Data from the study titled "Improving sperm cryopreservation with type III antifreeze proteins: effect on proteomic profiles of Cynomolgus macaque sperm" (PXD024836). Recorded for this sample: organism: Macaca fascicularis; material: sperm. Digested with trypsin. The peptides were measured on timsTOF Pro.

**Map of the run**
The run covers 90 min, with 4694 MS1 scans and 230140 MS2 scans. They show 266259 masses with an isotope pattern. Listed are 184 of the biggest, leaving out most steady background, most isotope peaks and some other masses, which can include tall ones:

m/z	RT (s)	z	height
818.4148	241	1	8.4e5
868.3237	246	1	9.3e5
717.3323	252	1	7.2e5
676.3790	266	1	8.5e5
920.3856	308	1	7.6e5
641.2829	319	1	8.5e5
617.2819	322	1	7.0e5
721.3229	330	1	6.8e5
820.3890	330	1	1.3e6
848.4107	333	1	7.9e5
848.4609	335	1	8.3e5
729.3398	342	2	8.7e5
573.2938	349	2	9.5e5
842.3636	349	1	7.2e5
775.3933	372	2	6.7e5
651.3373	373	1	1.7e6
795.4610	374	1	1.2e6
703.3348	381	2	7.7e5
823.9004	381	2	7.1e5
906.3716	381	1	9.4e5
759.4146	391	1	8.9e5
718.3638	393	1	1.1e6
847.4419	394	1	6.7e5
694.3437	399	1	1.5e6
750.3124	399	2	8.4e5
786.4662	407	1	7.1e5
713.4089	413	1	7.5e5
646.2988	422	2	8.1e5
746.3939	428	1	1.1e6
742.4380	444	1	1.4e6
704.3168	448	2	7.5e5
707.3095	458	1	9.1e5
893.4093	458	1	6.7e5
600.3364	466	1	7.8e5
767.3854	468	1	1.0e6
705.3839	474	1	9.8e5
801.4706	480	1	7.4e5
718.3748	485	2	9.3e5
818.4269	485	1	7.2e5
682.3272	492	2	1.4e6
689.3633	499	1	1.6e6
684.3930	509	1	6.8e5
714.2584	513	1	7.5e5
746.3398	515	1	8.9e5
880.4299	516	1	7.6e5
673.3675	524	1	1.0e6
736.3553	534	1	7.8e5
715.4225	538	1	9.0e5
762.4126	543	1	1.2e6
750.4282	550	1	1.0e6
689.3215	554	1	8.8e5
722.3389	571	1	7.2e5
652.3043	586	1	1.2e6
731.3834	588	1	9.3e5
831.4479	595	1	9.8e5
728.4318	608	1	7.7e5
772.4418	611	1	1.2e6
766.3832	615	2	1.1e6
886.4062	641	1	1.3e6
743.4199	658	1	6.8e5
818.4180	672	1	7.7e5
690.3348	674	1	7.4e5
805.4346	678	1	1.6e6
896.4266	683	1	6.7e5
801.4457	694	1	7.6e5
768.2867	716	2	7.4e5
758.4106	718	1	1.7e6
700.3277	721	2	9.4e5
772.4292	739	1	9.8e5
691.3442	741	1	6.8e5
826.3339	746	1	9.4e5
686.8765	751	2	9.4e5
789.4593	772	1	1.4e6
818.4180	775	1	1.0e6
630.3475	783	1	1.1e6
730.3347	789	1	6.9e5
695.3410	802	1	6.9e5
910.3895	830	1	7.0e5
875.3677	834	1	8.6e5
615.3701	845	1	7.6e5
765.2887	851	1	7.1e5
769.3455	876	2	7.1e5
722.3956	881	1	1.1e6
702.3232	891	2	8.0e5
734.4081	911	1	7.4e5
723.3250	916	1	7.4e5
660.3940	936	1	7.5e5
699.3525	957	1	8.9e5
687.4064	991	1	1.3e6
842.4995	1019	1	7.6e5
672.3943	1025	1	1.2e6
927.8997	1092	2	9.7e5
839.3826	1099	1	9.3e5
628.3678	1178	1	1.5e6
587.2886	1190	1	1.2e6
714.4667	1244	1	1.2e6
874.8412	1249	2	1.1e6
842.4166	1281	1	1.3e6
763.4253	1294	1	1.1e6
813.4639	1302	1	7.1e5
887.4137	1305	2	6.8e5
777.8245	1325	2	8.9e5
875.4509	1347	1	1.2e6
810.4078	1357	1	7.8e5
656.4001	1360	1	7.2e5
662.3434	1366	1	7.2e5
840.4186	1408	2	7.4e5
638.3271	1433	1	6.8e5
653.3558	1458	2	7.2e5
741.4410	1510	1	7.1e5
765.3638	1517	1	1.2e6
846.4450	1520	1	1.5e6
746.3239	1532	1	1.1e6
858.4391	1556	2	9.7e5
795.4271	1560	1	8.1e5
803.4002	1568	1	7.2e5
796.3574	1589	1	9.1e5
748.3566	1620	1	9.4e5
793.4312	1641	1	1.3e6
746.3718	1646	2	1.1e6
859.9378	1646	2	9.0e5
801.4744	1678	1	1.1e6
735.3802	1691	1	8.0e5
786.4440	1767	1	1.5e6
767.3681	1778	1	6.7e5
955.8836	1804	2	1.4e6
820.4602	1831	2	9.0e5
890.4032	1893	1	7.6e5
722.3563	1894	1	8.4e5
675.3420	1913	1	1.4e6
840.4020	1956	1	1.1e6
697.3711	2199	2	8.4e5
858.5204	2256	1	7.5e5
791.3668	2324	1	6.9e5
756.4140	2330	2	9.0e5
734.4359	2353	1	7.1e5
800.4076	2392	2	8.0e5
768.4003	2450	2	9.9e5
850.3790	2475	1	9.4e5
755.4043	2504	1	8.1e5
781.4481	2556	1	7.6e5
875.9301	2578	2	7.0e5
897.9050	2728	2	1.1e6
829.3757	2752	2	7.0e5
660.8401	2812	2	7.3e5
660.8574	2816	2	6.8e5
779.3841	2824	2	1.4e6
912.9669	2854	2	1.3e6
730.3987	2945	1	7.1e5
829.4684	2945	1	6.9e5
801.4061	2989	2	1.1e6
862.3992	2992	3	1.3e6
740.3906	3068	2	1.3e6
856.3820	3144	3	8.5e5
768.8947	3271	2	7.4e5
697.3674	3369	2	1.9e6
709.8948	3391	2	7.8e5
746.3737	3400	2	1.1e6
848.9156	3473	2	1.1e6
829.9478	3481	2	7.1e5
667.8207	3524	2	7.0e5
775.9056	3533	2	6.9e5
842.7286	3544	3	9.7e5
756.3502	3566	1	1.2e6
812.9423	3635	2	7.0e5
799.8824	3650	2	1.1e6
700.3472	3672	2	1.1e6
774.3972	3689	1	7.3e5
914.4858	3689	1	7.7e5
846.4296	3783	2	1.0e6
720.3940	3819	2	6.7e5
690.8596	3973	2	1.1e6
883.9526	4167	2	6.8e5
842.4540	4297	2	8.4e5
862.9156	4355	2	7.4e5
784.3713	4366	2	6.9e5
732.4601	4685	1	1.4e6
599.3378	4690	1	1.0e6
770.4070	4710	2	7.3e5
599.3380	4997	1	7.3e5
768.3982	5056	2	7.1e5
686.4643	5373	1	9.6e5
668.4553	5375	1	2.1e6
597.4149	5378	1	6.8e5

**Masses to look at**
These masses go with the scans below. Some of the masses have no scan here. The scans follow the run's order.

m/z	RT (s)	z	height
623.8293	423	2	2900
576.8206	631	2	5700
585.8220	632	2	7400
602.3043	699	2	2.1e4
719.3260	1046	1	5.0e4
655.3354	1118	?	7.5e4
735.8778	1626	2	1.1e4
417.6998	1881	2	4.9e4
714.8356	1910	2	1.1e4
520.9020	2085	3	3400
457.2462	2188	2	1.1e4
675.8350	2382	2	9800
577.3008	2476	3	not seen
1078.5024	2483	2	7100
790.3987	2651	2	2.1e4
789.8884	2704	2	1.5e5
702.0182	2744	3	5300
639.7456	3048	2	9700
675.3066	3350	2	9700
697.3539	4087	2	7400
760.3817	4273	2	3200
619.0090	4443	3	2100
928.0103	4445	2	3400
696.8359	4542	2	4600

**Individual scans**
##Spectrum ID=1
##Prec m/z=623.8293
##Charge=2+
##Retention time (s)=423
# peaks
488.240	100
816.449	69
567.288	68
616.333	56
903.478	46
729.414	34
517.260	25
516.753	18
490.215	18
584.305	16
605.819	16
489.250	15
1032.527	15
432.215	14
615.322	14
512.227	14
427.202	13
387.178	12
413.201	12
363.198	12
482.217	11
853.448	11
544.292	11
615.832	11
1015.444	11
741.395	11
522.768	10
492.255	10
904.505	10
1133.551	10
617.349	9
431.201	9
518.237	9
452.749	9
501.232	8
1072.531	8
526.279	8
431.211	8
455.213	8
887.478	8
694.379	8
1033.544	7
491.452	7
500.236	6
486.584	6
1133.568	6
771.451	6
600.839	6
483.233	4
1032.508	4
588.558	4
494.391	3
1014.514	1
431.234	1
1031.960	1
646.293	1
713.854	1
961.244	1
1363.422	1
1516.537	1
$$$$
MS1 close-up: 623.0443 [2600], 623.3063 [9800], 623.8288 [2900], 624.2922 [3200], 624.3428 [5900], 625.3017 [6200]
What each peak is:
m/z 488.240: y4
m/z 616.333: y5 +K
m/z 729.414: y6 +L
m/z 816.449: y7 +S
m/z 903.478: y8 +S
m/z 1032.527: y9 +E
m/z 1133.568: y10 +T
m/z 567.288: y10++
m/z 431.211: b4
m/z 518.237: b5 +S
m/z 1072.531: b10
m/z 1014.514: y9-H2O
m/z 413.201: b4-H2O
m/z 500.236: b5-H2O
m/z 741.395: b7-H2O
m/z 615.322: parent-NH3++
Best hit: LTESSLKPTDR
Chance of being right: 99%

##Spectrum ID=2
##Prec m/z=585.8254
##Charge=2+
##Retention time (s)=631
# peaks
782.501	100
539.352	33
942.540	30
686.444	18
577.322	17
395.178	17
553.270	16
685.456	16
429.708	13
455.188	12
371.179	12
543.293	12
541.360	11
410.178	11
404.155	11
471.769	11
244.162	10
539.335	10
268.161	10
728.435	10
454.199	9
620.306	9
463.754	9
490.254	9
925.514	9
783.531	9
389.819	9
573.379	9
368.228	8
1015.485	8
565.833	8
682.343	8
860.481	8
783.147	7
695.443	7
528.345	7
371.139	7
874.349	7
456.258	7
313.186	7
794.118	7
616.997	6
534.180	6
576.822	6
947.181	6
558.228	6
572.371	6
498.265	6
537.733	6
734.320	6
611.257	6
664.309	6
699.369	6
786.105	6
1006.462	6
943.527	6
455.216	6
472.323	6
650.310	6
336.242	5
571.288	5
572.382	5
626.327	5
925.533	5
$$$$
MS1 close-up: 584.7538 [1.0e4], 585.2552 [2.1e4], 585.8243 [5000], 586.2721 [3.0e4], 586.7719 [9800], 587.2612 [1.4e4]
What each peak is:
m/z 244.162: y2 +PK
m/z 572.382: y5 +TVK
m/z 685.456: y6 +L
m/z 782.501: y7 +P
m/z 942.540: y8 +C[Carbamidomethyl]
m/z 471.769: y8++
m/z 925.514: y8-NH3
m/z 371.139: b3-H2O
m/z 576.822: parent-H2O++
m/z 577.322: parent-NH3++
m/z 539.352: int. PLTVK
Best hit: EVC[Carbamidomethyl]PLTVKPK
Chance of being right: 99%

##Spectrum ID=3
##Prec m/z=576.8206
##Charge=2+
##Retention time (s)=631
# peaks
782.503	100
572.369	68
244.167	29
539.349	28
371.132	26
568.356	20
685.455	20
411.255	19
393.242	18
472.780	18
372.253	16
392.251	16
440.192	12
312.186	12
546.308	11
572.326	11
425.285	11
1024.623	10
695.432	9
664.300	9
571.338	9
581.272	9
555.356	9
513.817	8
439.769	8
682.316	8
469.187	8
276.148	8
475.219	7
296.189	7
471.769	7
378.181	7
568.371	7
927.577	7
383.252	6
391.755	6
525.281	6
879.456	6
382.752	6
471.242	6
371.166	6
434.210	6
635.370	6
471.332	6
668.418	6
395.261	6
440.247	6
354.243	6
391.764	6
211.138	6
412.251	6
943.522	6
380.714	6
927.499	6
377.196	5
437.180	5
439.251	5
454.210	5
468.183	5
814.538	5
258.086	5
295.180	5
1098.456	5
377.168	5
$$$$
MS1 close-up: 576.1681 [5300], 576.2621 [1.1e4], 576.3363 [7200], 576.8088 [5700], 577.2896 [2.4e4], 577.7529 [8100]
Against scan 2, this peptide measures about 18.01 Da lighter. The peaks in common include that scan's y2, y5, y6, y7 and y8++.
What each peak is:
m/z 244.167: y2 +PK
m/z 372.253: y3 +K
m/z 471.332: y4 +V
m/z 572.369: y5 +T
m/z 685.455: y6 +L
m/z 782.503: y7 +P
m/z 391.764: y7++
m/z 471.769: y8++ +C[Carbamidomethyl]
m/z 371.132: b3 +[Glu->pyro-Glu]-EVC[Carbamidomethyl]
m/z 468.183: b4 +P
m/z 581.272: b5 +L
m/z 682.316: b6 +T
m/z 354.243: y3-H2O
m/z 555.356: y5-NH3
m/z 668.418: y6-NH3
m/z 382.752: y7-H2O++
m/z 383.252: y7-NH3++
m/z 664.300: b6-H2O
m/z 440.192: a4
m/z 258.086: int. C[Carbamidomethyl]P
m/z 312.186: int. PLT
m/z 411.255: int. PLTV
m/z 539.349: int. PLTVK
Best hit: [Glu->pyro-Glu]-EVC[Carbamidomethyl]PLTVKPK
Chance of being right: 75%

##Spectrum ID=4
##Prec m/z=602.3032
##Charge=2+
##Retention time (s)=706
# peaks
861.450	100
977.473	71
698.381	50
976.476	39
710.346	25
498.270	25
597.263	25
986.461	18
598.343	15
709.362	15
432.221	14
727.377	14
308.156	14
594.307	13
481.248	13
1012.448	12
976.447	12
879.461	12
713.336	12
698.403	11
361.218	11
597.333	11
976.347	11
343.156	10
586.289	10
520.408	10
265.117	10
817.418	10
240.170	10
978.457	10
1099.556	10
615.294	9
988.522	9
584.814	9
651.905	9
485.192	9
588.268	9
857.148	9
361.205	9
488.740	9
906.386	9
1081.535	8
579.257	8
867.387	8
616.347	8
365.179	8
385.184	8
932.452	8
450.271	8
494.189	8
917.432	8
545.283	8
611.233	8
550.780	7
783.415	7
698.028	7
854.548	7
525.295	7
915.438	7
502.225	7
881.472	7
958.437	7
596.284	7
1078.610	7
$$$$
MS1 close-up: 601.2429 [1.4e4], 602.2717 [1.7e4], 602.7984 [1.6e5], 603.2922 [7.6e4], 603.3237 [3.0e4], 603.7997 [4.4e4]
What each peak is:
m/z 361.218: y3 +SVR
m/z 498.270: y4 +H
m/z 597.333: y5 +V
m/z 698.403: y6 +T
m/z 861.450: y7 +Y
m/z 976.476: y8 +D
m/z 488.740: y8++
m/z 545.283: y9++ +I
m/z 343.156: b3 +NID
m/z 481.248: y4-NH3
m/z 1012.448: b9-NH3
Best hit: NIDYTVHSVR
Chance of being right: 99%

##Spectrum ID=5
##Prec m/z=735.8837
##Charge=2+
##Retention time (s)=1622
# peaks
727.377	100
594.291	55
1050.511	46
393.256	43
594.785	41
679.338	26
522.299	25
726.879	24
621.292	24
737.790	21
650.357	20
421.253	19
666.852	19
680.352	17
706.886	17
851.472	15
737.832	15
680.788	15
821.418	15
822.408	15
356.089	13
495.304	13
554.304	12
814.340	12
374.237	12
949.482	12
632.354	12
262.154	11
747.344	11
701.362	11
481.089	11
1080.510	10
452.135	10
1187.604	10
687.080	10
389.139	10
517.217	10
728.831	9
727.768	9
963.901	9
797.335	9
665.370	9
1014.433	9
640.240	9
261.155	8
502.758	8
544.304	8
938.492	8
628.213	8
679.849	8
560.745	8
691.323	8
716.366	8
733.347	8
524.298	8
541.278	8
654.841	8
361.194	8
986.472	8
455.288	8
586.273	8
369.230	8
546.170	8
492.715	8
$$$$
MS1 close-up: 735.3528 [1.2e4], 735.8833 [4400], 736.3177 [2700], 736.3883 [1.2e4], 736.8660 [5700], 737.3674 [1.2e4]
What each peak is:
m/z 261.155: y2 +NK
m/z 374.237: y3 +L
m/z 621.292: y5 +SC[Carbamidomethyl]
m/z 821.418: y7 +TV
m/z 949.482: y8 +Q
m/z 1050.511: y9 +T
m/z 1187.604: y10 +H
m/z 594.291: y10++
m/z 679.338: y12++ +GL
m/z 421.253: b4
m/z 522.299: b5 +T
m/z 650.357: b6 +Q
m/z 632.354: b6-H2O
m/z 1080.510: b10-NH3
m/z 393.256: a4
m/z 726.879: parent-H2O++
m/z 727.377: parent-NH3++
Best hit: LGLHTQTVSC[Carbamidomethyl]LNK
Chance of being right: 99%

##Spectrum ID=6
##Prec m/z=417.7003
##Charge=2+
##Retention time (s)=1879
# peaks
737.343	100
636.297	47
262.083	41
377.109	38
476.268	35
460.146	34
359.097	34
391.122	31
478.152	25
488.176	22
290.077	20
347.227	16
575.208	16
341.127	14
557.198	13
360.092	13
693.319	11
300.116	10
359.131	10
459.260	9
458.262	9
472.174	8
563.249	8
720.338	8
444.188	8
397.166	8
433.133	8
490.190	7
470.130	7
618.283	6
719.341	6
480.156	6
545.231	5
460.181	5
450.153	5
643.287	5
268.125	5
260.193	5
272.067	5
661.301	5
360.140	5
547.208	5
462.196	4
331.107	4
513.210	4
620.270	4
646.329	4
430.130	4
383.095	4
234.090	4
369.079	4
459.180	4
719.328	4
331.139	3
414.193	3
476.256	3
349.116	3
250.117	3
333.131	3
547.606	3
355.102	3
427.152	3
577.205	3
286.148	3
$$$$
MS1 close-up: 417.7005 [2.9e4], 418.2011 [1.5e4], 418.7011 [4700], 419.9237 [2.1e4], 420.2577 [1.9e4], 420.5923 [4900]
What each peak is:
m/z 260.193: y2 +LK
m/z 347.227: y3 +S
m/z 476.268: y4 +E
m/z 636.297: y5 +C[Carbamidomethyl]
m/z 737.343: y6 +T
m/z 359.131: b3 +PTC[Carbamidomethyl]
m/z 488.176: b4 +E
m/z 575.208: b5 +S
m/z 458.262: y4-H2O
m/z 618.283: y5-H2O
m/z 719.341: y6-H2O
m/z 341.127: b3-H2O
m/z 557.198: b5-H2O
m/z 331.139: a3
m/z 460.181: a4
m/z 359.097: int. C[Carbamidomethyl]ES-H2O
m/z 377.109: int. C[Carbamidomethyl]ES
m/z 391.122: int. TC[Carbamidomethyl]E
m/z 490.190: int. C[Carbamidomethyl]ESL
Best hit: PTC[Carbamidomethyl]ESLK
Chance of being right: 99%

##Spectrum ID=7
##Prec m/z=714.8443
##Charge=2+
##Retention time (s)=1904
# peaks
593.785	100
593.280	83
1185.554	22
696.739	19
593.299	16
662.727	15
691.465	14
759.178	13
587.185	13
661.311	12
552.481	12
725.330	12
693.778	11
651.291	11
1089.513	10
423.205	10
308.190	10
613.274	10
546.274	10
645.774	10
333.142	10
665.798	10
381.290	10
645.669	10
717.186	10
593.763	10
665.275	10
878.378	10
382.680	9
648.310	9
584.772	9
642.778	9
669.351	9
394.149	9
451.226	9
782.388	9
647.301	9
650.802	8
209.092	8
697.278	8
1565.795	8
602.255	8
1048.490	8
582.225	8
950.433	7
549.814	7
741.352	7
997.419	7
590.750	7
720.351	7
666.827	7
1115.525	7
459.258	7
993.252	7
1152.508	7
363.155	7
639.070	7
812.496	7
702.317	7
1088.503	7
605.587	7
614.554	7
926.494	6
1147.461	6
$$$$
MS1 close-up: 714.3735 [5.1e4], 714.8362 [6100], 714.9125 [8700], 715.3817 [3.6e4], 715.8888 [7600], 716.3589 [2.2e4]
What each peak is:
m/z 647.301: y5
m/z 878.378: y7 +C[Carbamidomethyl]A
m/z 1088.503: y9 +PL
m/z 1185.554: y10 +P
m/z 593.299: y10++
m/z 650.802: y11++ +D
m/z 782.388: b7
m/z 584.772: b10++ +WEA
m/z 950.433: b8-H2O
Best hit: KDPPLC[Carbamidomethyl]AWEANK
Chance of being right: 90%

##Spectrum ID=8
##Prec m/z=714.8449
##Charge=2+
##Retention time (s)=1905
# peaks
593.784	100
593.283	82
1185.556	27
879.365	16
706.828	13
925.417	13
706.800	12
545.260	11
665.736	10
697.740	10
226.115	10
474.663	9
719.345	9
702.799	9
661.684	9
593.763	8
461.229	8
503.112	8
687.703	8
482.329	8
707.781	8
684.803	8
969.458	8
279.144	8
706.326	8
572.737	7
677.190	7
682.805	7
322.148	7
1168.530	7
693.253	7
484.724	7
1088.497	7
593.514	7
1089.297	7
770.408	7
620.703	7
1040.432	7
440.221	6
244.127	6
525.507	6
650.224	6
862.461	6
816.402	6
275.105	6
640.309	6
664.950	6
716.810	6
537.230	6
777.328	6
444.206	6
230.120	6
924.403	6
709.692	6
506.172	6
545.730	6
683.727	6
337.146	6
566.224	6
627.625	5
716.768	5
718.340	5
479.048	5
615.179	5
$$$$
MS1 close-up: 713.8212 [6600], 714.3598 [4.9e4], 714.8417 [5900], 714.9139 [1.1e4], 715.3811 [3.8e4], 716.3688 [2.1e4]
What each peak is:
m/z 461.229: y4
m/z 718.340: y6 +AW
m/z 1088.497: y9 +PLC[Carbamidomethyl]
m/z 1185.556: y10 +P
m/z 593.283: y10++
m/z 244.127: b2 +KD
m/z 1168.530: b10
m/z 444.206: y4-NH3
m/z 226.115: b2-H2O
m/z 706.326: parent-NH3++
m/z 593.784: y10++ isotope
Best hit: KDPPLC[Carbamidomethyl]AWEANK
Chance of being right: 60%

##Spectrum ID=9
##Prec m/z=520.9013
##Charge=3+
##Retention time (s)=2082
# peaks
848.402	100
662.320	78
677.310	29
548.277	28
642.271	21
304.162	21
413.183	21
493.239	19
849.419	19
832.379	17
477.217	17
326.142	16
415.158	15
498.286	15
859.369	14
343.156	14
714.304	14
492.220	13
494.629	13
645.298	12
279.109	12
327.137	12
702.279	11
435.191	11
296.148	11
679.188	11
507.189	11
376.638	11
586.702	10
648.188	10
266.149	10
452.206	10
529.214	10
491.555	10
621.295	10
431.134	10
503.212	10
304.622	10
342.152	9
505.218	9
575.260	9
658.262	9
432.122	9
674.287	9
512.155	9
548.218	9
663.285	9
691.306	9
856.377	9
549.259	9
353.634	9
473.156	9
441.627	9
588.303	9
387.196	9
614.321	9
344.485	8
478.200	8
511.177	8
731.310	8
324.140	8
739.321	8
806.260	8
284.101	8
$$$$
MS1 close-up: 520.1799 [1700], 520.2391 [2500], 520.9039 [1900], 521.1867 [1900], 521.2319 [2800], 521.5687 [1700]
What each peak is:
m/z 304.162: y2 +ER
m/z 435.191: y3 +M
m/z 548.277: y4 +L
m/z 662.320: y5 +N
m/z 848.402: y6 +W
m/z 493.239: y7++ +H
m/z 413.183: b4
m/z 645.298: y5-NH3
m/z 342.152: int. HFG
m/z 505.218: int. HFGY
Best hit: AHFGYHWNLMER
Chance of being right: 70%

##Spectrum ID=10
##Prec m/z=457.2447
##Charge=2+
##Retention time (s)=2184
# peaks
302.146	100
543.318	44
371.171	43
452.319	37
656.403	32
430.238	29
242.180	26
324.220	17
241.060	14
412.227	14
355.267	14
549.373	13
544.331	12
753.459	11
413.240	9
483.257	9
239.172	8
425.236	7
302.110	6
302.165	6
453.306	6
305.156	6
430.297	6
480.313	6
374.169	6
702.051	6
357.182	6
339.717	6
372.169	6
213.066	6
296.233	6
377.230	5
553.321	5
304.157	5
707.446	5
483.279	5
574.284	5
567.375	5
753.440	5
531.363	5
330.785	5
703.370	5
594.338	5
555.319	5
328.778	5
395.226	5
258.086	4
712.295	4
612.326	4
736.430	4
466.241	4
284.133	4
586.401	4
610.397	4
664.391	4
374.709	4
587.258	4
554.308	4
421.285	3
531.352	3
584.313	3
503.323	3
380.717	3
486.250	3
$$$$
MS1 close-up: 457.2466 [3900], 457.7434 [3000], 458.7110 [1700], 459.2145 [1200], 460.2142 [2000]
What each peak is: -
Best hit: not identified

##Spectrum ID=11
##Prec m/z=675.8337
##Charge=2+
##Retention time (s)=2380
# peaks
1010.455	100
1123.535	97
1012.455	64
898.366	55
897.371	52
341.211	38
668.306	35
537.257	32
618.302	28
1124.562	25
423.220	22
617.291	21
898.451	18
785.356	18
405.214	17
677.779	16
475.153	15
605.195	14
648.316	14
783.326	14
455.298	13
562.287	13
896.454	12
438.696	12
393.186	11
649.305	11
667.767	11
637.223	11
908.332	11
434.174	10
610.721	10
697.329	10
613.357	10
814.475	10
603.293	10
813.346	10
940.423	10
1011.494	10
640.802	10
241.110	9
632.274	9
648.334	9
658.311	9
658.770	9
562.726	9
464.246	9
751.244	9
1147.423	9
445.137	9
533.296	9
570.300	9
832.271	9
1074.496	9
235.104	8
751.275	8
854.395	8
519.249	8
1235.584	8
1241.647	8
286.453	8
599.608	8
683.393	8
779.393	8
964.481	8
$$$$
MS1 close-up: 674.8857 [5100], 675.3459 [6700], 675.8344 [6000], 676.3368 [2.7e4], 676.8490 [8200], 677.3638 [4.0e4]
What each peak is:
m/z 423.220: y3 +EFK
m/z 537.257: y4 +N
m/z 668.306: y5 +M
m/z 783.326: y6 +D
m/z 897.371: y7 +N
m/z 1010.455: y8 +I
m/z 1123.535: y9 +I
m/z 341.211: b3 +VQI
m/z 405.214: y3-H2O
m/z 519.249: y4-H2O
m/z 617.291: y10-H2O++
Best hit: VQIINDMNEFK
Chance of being right: 99%

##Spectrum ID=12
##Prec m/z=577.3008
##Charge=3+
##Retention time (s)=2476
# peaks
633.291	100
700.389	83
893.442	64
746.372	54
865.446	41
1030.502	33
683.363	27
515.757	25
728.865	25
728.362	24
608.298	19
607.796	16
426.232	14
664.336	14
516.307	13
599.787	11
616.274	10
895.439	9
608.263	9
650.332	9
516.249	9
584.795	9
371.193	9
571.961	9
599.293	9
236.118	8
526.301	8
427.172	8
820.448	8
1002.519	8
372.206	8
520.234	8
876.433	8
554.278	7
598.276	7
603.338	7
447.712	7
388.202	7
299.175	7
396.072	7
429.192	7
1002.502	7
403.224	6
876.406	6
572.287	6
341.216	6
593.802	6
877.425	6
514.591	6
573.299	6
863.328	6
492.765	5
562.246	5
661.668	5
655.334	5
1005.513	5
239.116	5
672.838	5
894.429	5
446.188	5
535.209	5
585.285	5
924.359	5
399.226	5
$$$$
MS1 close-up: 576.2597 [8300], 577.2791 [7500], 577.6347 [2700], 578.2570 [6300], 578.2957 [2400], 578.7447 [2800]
What each peak is:
m/z 403.224: y3 +QQK
m/z 516.307: y4 +L
m/z 603.338: y5 +S
m/z 700.389: y6 +P
m/z 492.765: y8++ +FH
m/z 371.193: b3 +RVD
m/z 633.291: b5 +FD
m/z 746.372: b6 +I
m/z 893.442: b7 +F
m/z 1030.502: b8 +H
m/z 515.757: b8++
m/z 607.796: b10++ +PS
m/z 664.336: b11++ +L
m/z 728.362: b12++ +Q
m/z 683.363: y6-NH3
m/z 728.865: y12-H2O++
m/z 616.274: b5-NH3
m/z 876.406: b7-NH3
m/z 655.334: b11-H2O++
m/z 1002.502: a8
m/z 865.446: parent++
m/z 426.232: int. PSLQ
m/z 608.298: b10++ isotope
Best hit: RVDFDIFHPSLQQK
Chance of being right: 99%

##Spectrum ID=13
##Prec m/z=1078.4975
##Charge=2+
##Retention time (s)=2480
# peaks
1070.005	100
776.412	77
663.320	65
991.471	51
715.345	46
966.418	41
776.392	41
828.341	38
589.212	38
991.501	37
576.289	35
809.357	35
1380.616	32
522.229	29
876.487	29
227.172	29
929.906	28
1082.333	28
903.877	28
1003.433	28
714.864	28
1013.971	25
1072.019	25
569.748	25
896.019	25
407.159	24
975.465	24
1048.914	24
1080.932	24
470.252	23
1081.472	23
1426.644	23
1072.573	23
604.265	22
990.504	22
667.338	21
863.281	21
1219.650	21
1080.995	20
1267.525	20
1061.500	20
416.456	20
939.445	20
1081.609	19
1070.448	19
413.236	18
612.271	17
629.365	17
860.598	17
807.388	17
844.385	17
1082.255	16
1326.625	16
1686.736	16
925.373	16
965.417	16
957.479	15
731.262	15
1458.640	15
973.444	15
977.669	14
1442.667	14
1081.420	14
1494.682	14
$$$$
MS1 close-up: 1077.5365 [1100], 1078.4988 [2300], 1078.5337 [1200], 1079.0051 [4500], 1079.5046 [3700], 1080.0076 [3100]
What each peak is:
m/z 576.289: y5
m/z 663.320: y6 +S
m/z 776.412: y7 +L
m/z 990.504: y9 +DV
m/z 1686.736: y15
m/z 965.417: y17++ +DQ
m/z 227.172: b2 +LL
m/z 470.252: b4 +DQ
m/z 715.345: b7 +GTS
m/z 1003.433: b9 +QC[Carbamidomethyl]
Best hit: LLDQGTSQC[Carbamidomethyl]YDVLSSDVQK
Chance of being right: 80%

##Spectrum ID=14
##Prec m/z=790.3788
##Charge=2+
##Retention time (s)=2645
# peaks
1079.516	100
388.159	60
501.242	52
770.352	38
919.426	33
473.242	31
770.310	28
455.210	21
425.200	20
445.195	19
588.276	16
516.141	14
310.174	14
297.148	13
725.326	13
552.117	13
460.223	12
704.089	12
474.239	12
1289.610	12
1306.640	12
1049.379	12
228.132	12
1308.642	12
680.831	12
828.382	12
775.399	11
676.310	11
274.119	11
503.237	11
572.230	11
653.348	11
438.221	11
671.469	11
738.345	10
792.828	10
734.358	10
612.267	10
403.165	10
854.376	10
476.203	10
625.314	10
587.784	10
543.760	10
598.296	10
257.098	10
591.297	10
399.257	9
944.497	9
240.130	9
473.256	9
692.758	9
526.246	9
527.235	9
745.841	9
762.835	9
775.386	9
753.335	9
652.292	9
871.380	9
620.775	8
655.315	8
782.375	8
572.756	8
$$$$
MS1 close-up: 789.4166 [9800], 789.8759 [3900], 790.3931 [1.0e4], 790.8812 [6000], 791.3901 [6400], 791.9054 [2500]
What each peak is:
m/z 310.174: y2 +YK
m/z 425.200: y3 +N[Deamidated]
m/z 526.246: y4 +T
m/z 625.314: y5 +V
m/z 1079.516: y9
m/z 1306.640: y11 +NI
m/z 274.119: b2 +LC[Carbamidomethyl]
m/z 388.159: b3 +N
m/z 501.242: b4 +I
m/z 598.296: b5 +P
m/z 1289.610: y11-NH3
m/z 725.326: y12-NH3++
m/z 455.210: int. PLED
Best hit: LC[Carbamidomethyl]NIPLEDVTN[Deamidated]YK
Chance of being right: 99%

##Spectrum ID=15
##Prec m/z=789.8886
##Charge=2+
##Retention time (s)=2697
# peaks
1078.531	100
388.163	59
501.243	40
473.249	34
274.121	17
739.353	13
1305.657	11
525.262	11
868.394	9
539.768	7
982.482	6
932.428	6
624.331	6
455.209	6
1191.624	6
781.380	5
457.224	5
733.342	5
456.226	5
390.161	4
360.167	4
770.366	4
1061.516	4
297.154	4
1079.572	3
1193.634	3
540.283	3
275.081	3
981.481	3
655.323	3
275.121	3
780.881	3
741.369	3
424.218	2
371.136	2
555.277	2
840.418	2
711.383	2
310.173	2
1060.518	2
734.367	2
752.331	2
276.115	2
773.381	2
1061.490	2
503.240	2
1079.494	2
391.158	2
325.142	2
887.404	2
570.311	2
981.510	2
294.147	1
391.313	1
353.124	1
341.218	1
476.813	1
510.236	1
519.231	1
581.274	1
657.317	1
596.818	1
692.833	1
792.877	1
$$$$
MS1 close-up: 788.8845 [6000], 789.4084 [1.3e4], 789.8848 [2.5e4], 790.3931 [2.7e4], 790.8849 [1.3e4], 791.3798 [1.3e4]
Relative to scan 14, this peptide measures about 0.98 Da lighter. The peaks in common include that scan's b2, b3, b4 and y2. Moved by the same mass: scan 14's y3 to 424.218, y4 to 525.262, y5 to 624.331, y9 to 1078.531, y11 to 1305.657.
What each peak is:
m/z 310.173: y2 +YK
m/z 424.218: y3 +N
m/z 525.262: y4 +T
m/z 624.331: y5 +V
m/z 739.353: y6 +D
m/z 868.394: y7 +E
m/z 981.481: y8 +L
m/z 1078.531: y9 +P
m/z 539.768: y9++
m/z 1191.624: y10 +I
m/z 1305.657: y11 +N
m/z 733.342: y12++ +C[Carbamidomethyl]
m/z 274.121: b2 +LC[Carbamidomethyl]
m/z 388.163: b3 +N
m/z 501.243: b4 +I
m/z 711.383: b6 +PL
m/z 840.418: b7 +E
m/z 1060.518: y9-H2O
m/z 1061.516: y9-NH3
m/z 371.136: b3-NH3
m/z 581.274: b5-NH3
m/z 360.167: a3
m/z 473.249: a4
m/z 780.881: parent-H2O++
m/z 781.380: parent-NH3++
m/z 275.081: int. C[Carbamidomethyl]N
m/z 455.209: int. PLED
m/z 457.224: int. LEDV
m/z 655.323: int. PLEDVT
Best hit: LC[Carbamidomethyl]NIPLEDVTNYK
Chance of being right: 99%

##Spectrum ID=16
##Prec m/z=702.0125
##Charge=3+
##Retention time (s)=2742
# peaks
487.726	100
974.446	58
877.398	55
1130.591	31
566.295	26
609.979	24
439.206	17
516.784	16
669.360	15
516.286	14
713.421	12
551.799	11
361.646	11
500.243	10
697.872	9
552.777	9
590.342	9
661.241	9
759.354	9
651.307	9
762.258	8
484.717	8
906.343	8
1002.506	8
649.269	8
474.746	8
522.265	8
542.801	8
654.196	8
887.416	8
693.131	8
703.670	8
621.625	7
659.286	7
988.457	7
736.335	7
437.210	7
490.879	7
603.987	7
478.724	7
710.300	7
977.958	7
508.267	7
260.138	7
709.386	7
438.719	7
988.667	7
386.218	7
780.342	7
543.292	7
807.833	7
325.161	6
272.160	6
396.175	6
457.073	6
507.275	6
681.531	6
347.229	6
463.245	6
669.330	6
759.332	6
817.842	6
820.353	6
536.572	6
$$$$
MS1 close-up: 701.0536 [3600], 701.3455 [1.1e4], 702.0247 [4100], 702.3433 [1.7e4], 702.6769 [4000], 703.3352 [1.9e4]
What each peak is:
m/z 437.210: y3 +FDR
m/z 651.307: y5 +VD
m/z 780.342: y6 +E
m/z 877.398: y7 +P
m/z 439.206: y7++
m/z 974.446: y8 +P
m/z 487.726: y8++
m/z 988.457: y17++
m/z 590.342: b4
m/z 1130.591: b10
m/z 478.724: y8-H2O++
m/z 272.160: int. SLA
Best hit: KFWKPGDSLAPPEVDFDR
Chance of being right: 90%

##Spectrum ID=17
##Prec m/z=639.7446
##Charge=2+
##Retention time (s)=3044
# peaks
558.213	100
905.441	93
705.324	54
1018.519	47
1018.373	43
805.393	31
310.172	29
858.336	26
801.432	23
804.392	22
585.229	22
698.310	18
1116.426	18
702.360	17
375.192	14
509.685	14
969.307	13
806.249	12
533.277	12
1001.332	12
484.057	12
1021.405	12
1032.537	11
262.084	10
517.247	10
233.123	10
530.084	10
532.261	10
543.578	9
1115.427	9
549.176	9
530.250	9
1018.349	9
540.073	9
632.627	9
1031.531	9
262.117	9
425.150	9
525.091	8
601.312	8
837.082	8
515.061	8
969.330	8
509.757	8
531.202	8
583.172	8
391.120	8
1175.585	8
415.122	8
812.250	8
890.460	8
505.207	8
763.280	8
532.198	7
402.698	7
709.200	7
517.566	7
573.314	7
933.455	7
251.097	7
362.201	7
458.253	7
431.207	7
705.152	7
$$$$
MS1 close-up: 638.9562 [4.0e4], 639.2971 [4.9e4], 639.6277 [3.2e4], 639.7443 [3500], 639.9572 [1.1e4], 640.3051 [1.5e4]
What each peak is:
m/z 310.172: y2 +YK
m/z 585.229: y4 +C[Carbamidomethyl]D
m/z 698.310: y5 +L
m/z 858.336: y6 +C[Carbamidomethyl]
m/z 1018.373: y7 +C[Carbamidomethyl]
m/z 509.685: y7++
m/z 1115.427: y8 +P
m/z 558.213: y8++
m/z 969.330: b7
m/z 1001.332: y7-NH3
m/z 233.123: a2
m/z 531.202: int. PC[Carbamidomethyl]C[Carbamidomethyl]L
m/z 549.176: int. C[Carbamidomethyl]LC[Carbamidomethyl]D
m/z 806.249: int. PC[Carbamidomethyl]C[Carbamidomethyl]LC[Carbamidomethyl]D
Best hit: YPC[Carbamidomethyl]C[Carbamidomethyl]LC[Carbamidomethyl]DYK
Chance of being right: 99%

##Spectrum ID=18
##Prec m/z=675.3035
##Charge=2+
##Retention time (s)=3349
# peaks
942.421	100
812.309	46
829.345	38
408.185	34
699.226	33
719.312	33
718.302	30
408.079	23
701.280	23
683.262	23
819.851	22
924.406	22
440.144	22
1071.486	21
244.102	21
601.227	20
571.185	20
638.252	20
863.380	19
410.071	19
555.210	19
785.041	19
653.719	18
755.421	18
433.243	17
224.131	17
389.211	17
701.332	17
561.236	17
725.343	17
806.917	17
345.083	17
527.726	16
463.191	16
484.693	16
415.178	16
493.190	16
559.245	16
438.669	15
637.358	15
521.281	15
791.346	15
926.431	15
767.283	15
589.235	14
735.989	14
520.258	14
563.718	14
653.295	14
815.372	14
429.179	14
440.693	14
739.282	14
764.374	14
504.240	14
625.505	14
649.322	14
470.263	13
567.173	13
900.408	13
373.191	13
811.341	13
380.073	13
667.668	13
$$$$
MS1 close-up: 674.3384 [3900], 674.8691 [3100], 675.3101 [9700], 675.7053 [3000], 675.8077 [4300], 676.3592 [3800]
What each peak is:
m/z 408.185: y3 +QFN
m/z 521.281: y4 +I
m/z 649.322: y5 +Q
m/z 701.280: b6
m/z 829.345: b7 +Q
m/z 942.421: b8 +I
m/z 504.240: y4-NH3
m/z 683.262: b6-H2O
m/z 811.341: b7-H2O
m/z 812.309: b7-NH3
m/z 924.406: b8-H2O
Best hit: LDDGWNQIQFN
Chance of being right: 30%

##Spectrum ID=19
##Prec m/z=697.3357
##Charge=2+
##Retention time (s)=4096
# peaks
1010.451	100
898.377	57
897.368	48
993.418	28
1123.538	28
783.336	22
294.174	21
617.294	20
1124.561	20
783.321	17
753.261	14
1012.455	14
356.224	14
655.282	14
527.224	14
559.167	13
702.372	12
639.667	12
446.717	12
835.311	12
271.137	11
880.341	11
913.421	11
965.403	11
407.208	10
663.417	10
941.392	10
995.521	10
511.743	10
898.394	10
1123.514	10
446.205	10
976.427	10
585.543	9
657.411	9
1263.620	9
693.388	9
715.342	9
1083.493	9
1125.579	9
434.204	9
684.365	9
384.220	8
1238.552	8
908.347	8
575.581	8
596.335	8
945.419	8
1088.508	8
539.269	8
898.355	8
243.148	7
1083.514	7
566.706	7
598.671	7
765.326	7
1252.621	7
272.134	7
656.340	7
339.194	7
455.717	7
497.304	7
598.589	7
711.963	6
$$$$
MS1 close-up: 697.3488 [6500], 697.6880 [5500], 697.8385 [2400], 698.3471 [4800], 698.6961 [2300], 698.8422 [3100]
What each peak is:
m/z 783.321: y6
m/z 897.368: y7 +N
m/z 1010.451: y8 +I
m/z 1123.538: y9 +I
m/z 271.137: b2 +[Carbamyl]-VQ
m/z 384.220: b3 +I
m/z 497.304: b4 +I
m/z 880.341: y7-NH3
m/z 993.418: y8-NH3
m/z 617.294: y10-H2O++
m/z 356.224: a3
Best hit: [Carbamyl]-VQIINDMNEFK
Chance of being right: 40%

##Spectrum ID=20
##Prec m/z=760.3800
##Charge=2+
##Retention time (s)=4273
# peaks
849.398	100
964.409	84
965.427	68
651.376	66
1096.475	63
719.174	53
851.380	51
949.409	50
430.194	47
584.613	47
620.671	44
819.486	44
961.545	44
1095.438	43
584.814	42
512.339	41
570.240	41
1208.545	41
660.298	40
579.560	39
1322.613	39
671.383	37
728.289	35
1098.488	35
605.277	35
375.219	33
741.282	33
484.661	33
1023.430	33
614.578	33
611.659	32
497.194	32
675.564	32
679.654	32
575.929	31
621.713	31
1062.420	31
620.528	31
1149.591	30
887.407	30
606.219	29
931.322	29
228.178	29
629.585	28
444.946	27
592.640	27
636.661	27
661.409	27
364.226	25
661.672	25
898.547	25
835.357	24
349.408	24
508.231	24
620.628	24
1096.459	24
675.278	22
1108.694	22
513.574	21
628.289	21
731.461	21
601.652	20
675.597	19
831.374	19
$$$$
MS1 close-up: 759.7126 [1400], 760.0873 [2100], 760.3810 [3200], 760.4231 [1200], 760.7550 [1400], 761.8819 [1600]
What each peak is:
m/z 375.219: y3 +DLK
m/z 605.277: y5 +DD
m/z 849.398: y7 +PF
m/z 964.409: y8 +D
m/z 1208.545: y10 +LM
m/z 671.383: b6
m/z 831.374: y7-H2O
Best hit: VVILMDPFDDDLK
Chance of being right: 90%

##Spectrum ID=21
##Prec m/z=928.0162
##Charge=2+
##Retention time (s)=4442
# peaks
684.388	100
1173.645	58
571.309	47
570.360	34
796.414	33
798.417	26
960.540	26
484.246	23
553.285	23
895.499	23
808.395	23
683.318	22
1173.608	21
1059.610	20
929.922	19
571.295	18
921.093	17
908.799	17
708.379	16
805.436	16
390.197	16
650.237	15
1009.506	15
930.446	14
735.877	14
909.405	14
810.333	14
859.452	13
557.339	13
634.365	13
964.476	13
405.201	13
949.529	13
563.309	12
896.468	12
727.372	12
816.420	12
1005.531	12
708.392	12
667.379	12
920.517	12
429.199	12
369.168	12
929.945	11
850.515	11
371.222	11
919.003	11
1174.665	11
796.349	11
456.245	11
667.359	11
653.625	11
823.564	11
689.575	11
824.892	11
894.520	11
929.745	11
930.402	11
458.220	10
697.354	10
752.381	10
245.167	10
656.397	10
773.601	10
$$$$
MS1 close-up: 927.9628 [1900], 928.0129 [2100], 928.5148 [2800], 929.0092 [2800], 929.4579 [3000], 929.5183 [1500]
What each peak is:
m/z 570.360: y6
m/z 960.540: y10
m/z 1059.610: y11 +V
m/z 484.246: b5
m/z 796.414: b8 +QAL
m/z 895.499: b9 +V
m/z 456.245: a5
m/z 919.003: parent-H2O++
Best hit: PTEGVQALVGGYIGGLVPK
Chance of being right: 25%

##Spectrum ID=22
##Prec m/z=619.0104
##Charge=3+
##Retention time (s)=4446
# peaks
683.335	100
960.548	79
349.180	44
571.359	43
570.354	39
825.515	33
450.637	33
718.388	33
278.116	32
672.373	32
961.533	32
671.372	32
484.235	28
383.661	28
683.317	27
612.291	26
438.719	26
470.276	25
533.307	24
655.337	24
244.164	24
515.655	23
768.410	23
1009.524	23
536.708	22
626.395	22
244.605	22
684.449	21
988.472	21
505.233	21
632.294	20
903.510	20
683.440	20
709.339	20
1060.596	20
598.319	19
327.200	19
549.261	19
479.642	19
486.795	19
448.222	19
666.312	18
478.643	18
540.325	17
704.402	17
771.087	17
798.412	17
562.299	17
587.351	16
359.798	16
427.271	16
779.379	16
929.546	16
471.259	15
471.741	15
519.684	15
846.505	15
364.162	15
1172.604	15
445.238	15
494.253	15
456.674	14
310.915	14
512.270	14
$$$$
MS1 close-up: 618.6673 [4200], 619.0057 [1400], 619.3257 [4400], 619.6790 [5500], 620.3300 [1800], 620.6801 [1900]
What each peak is:
m/z 244.164: y2 +PK
m/z 570.354: y6
m/z 683.440: y7 +I
m/z 846.505: y8 +Y
m/z 903.510: y9 +G
m/z 960.548: y10 +G
m/z 484.235: b5
m/z 612.291: b6 +Q
m/z 683.335: b7 +A
m/z 1009.524: b11
m/z 1172.604: b12 +Y
m/z 666.312: b7-NH3
m/z 779.379: b8-NH3
m/z 655.337: a7
m/z 327.200: int. LVGG
Best hit: PTEGVQALVGGYIGGLVPK
Chance of being right: 90%

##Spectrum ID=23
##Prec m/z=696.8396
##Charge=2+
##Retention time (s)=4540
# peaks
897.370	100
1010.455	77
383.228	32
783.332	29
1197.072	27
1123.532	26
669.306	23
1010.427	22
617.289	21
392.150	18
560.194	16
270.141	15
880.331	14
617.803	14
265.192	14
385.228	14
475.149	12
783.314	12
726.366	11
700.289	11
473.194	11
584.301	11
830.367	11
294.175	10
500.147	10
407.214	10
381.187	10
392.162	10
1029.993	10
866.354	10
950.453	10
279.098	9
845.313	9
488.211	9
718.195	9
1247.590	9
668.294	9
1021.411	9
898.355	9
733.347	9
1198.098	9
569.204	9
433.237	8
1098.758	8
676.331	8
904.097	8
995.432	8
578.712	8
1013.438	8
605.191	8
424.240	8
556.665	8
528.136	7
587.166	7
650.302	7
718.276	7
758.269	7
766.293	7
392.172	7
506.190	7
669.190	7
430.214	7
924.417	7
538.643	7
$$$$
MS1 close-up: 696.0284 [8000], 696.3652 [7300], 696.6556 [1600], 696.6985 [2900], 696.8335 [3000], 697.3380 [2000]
Compared with scan 11, the neutral mass is about 42.01 Da heavier. The peaks in common include that scan's y5, y6, y7, y8 and y9. Moved by the same mass: that scan's b3 to 383.228.
What each peak is:
m/z 294.175: y2 +FK
m/z 668.294: y5 +MNE
m/z 783.332: y6 +D
m/z 392.172: y6++
m/z 897.370: y7 +N
m/z 1010.455: y8 +I
m/z 1123.532: y9 +I
m/z 270.141: b2 +[Acetyl]-VQ
m/z 383.228: b3 +I
m/z 650.302: y5-H2O
m/z 766.293: y6-NH3
m/z 880.331: y7-NH3
m/z 617.289: y10-H2O++
m/z 617.803: y10-NH3++
Best hit: [Acetyl]-VQIINDMNEFK
Chance of being right: 99%

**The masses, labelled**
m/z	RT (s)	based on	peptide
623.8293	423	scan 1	LTESSLKPTDR
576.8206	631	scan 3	[Glu->pyro-Glu]-EVC[Carbamidomethyl]PLTVKPK (uncertain)
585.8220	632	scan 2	EVC[Carbamidomethyl]PLTVKPK
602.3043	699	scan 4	NIDYTVHSVR
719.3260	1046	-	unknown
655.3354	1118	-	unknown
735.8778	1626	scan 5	LGLHTQTVSC[Carbamidomethyl]LNK
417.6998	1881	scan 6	PTC[Carbamidomethyl]ESLK
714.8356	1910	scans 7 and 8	KDPPLC[Carbamidomethyl]AWEANK
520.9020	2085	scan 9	AHFGYHWNLMER (uncertain)
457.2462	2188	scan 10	unknown
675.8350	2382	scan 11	VQIINDMNEFK
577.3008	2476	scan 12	RVDFDIFHPSLQQK
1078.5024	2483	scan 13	LLDQGTSQC[Carbamidomethyl]YDVLSSDVQK (uncertain)
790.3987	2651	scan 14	LC[Carbamidomethyl]NIPLEDVTN[Deamidated]YK
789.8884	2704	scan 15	LC[Carbamidomethyl]NIPLEDVTNYK
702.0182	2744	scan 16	KFWKPGDSLAPPEVDFDR
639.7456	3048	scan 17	YPC[Carbamidomethyl]C[Carbamidomethyl]LC[Carbamidomethyl]DYK
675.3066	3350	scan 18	LDDGWNQIQFN (only a guess)
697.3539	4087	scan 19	[Carbamyl]-VQIINDMNEFK (only a guess)
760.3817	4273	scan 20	VVILMDPFDDDLK
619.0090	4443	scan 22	PTEGVQALVGGYIGGLVPK
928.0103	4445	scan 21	PTEGVQALVGGYIGGLVPK (only a guess)
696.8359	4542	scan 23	[Acetyl]-VQIINDMNEFK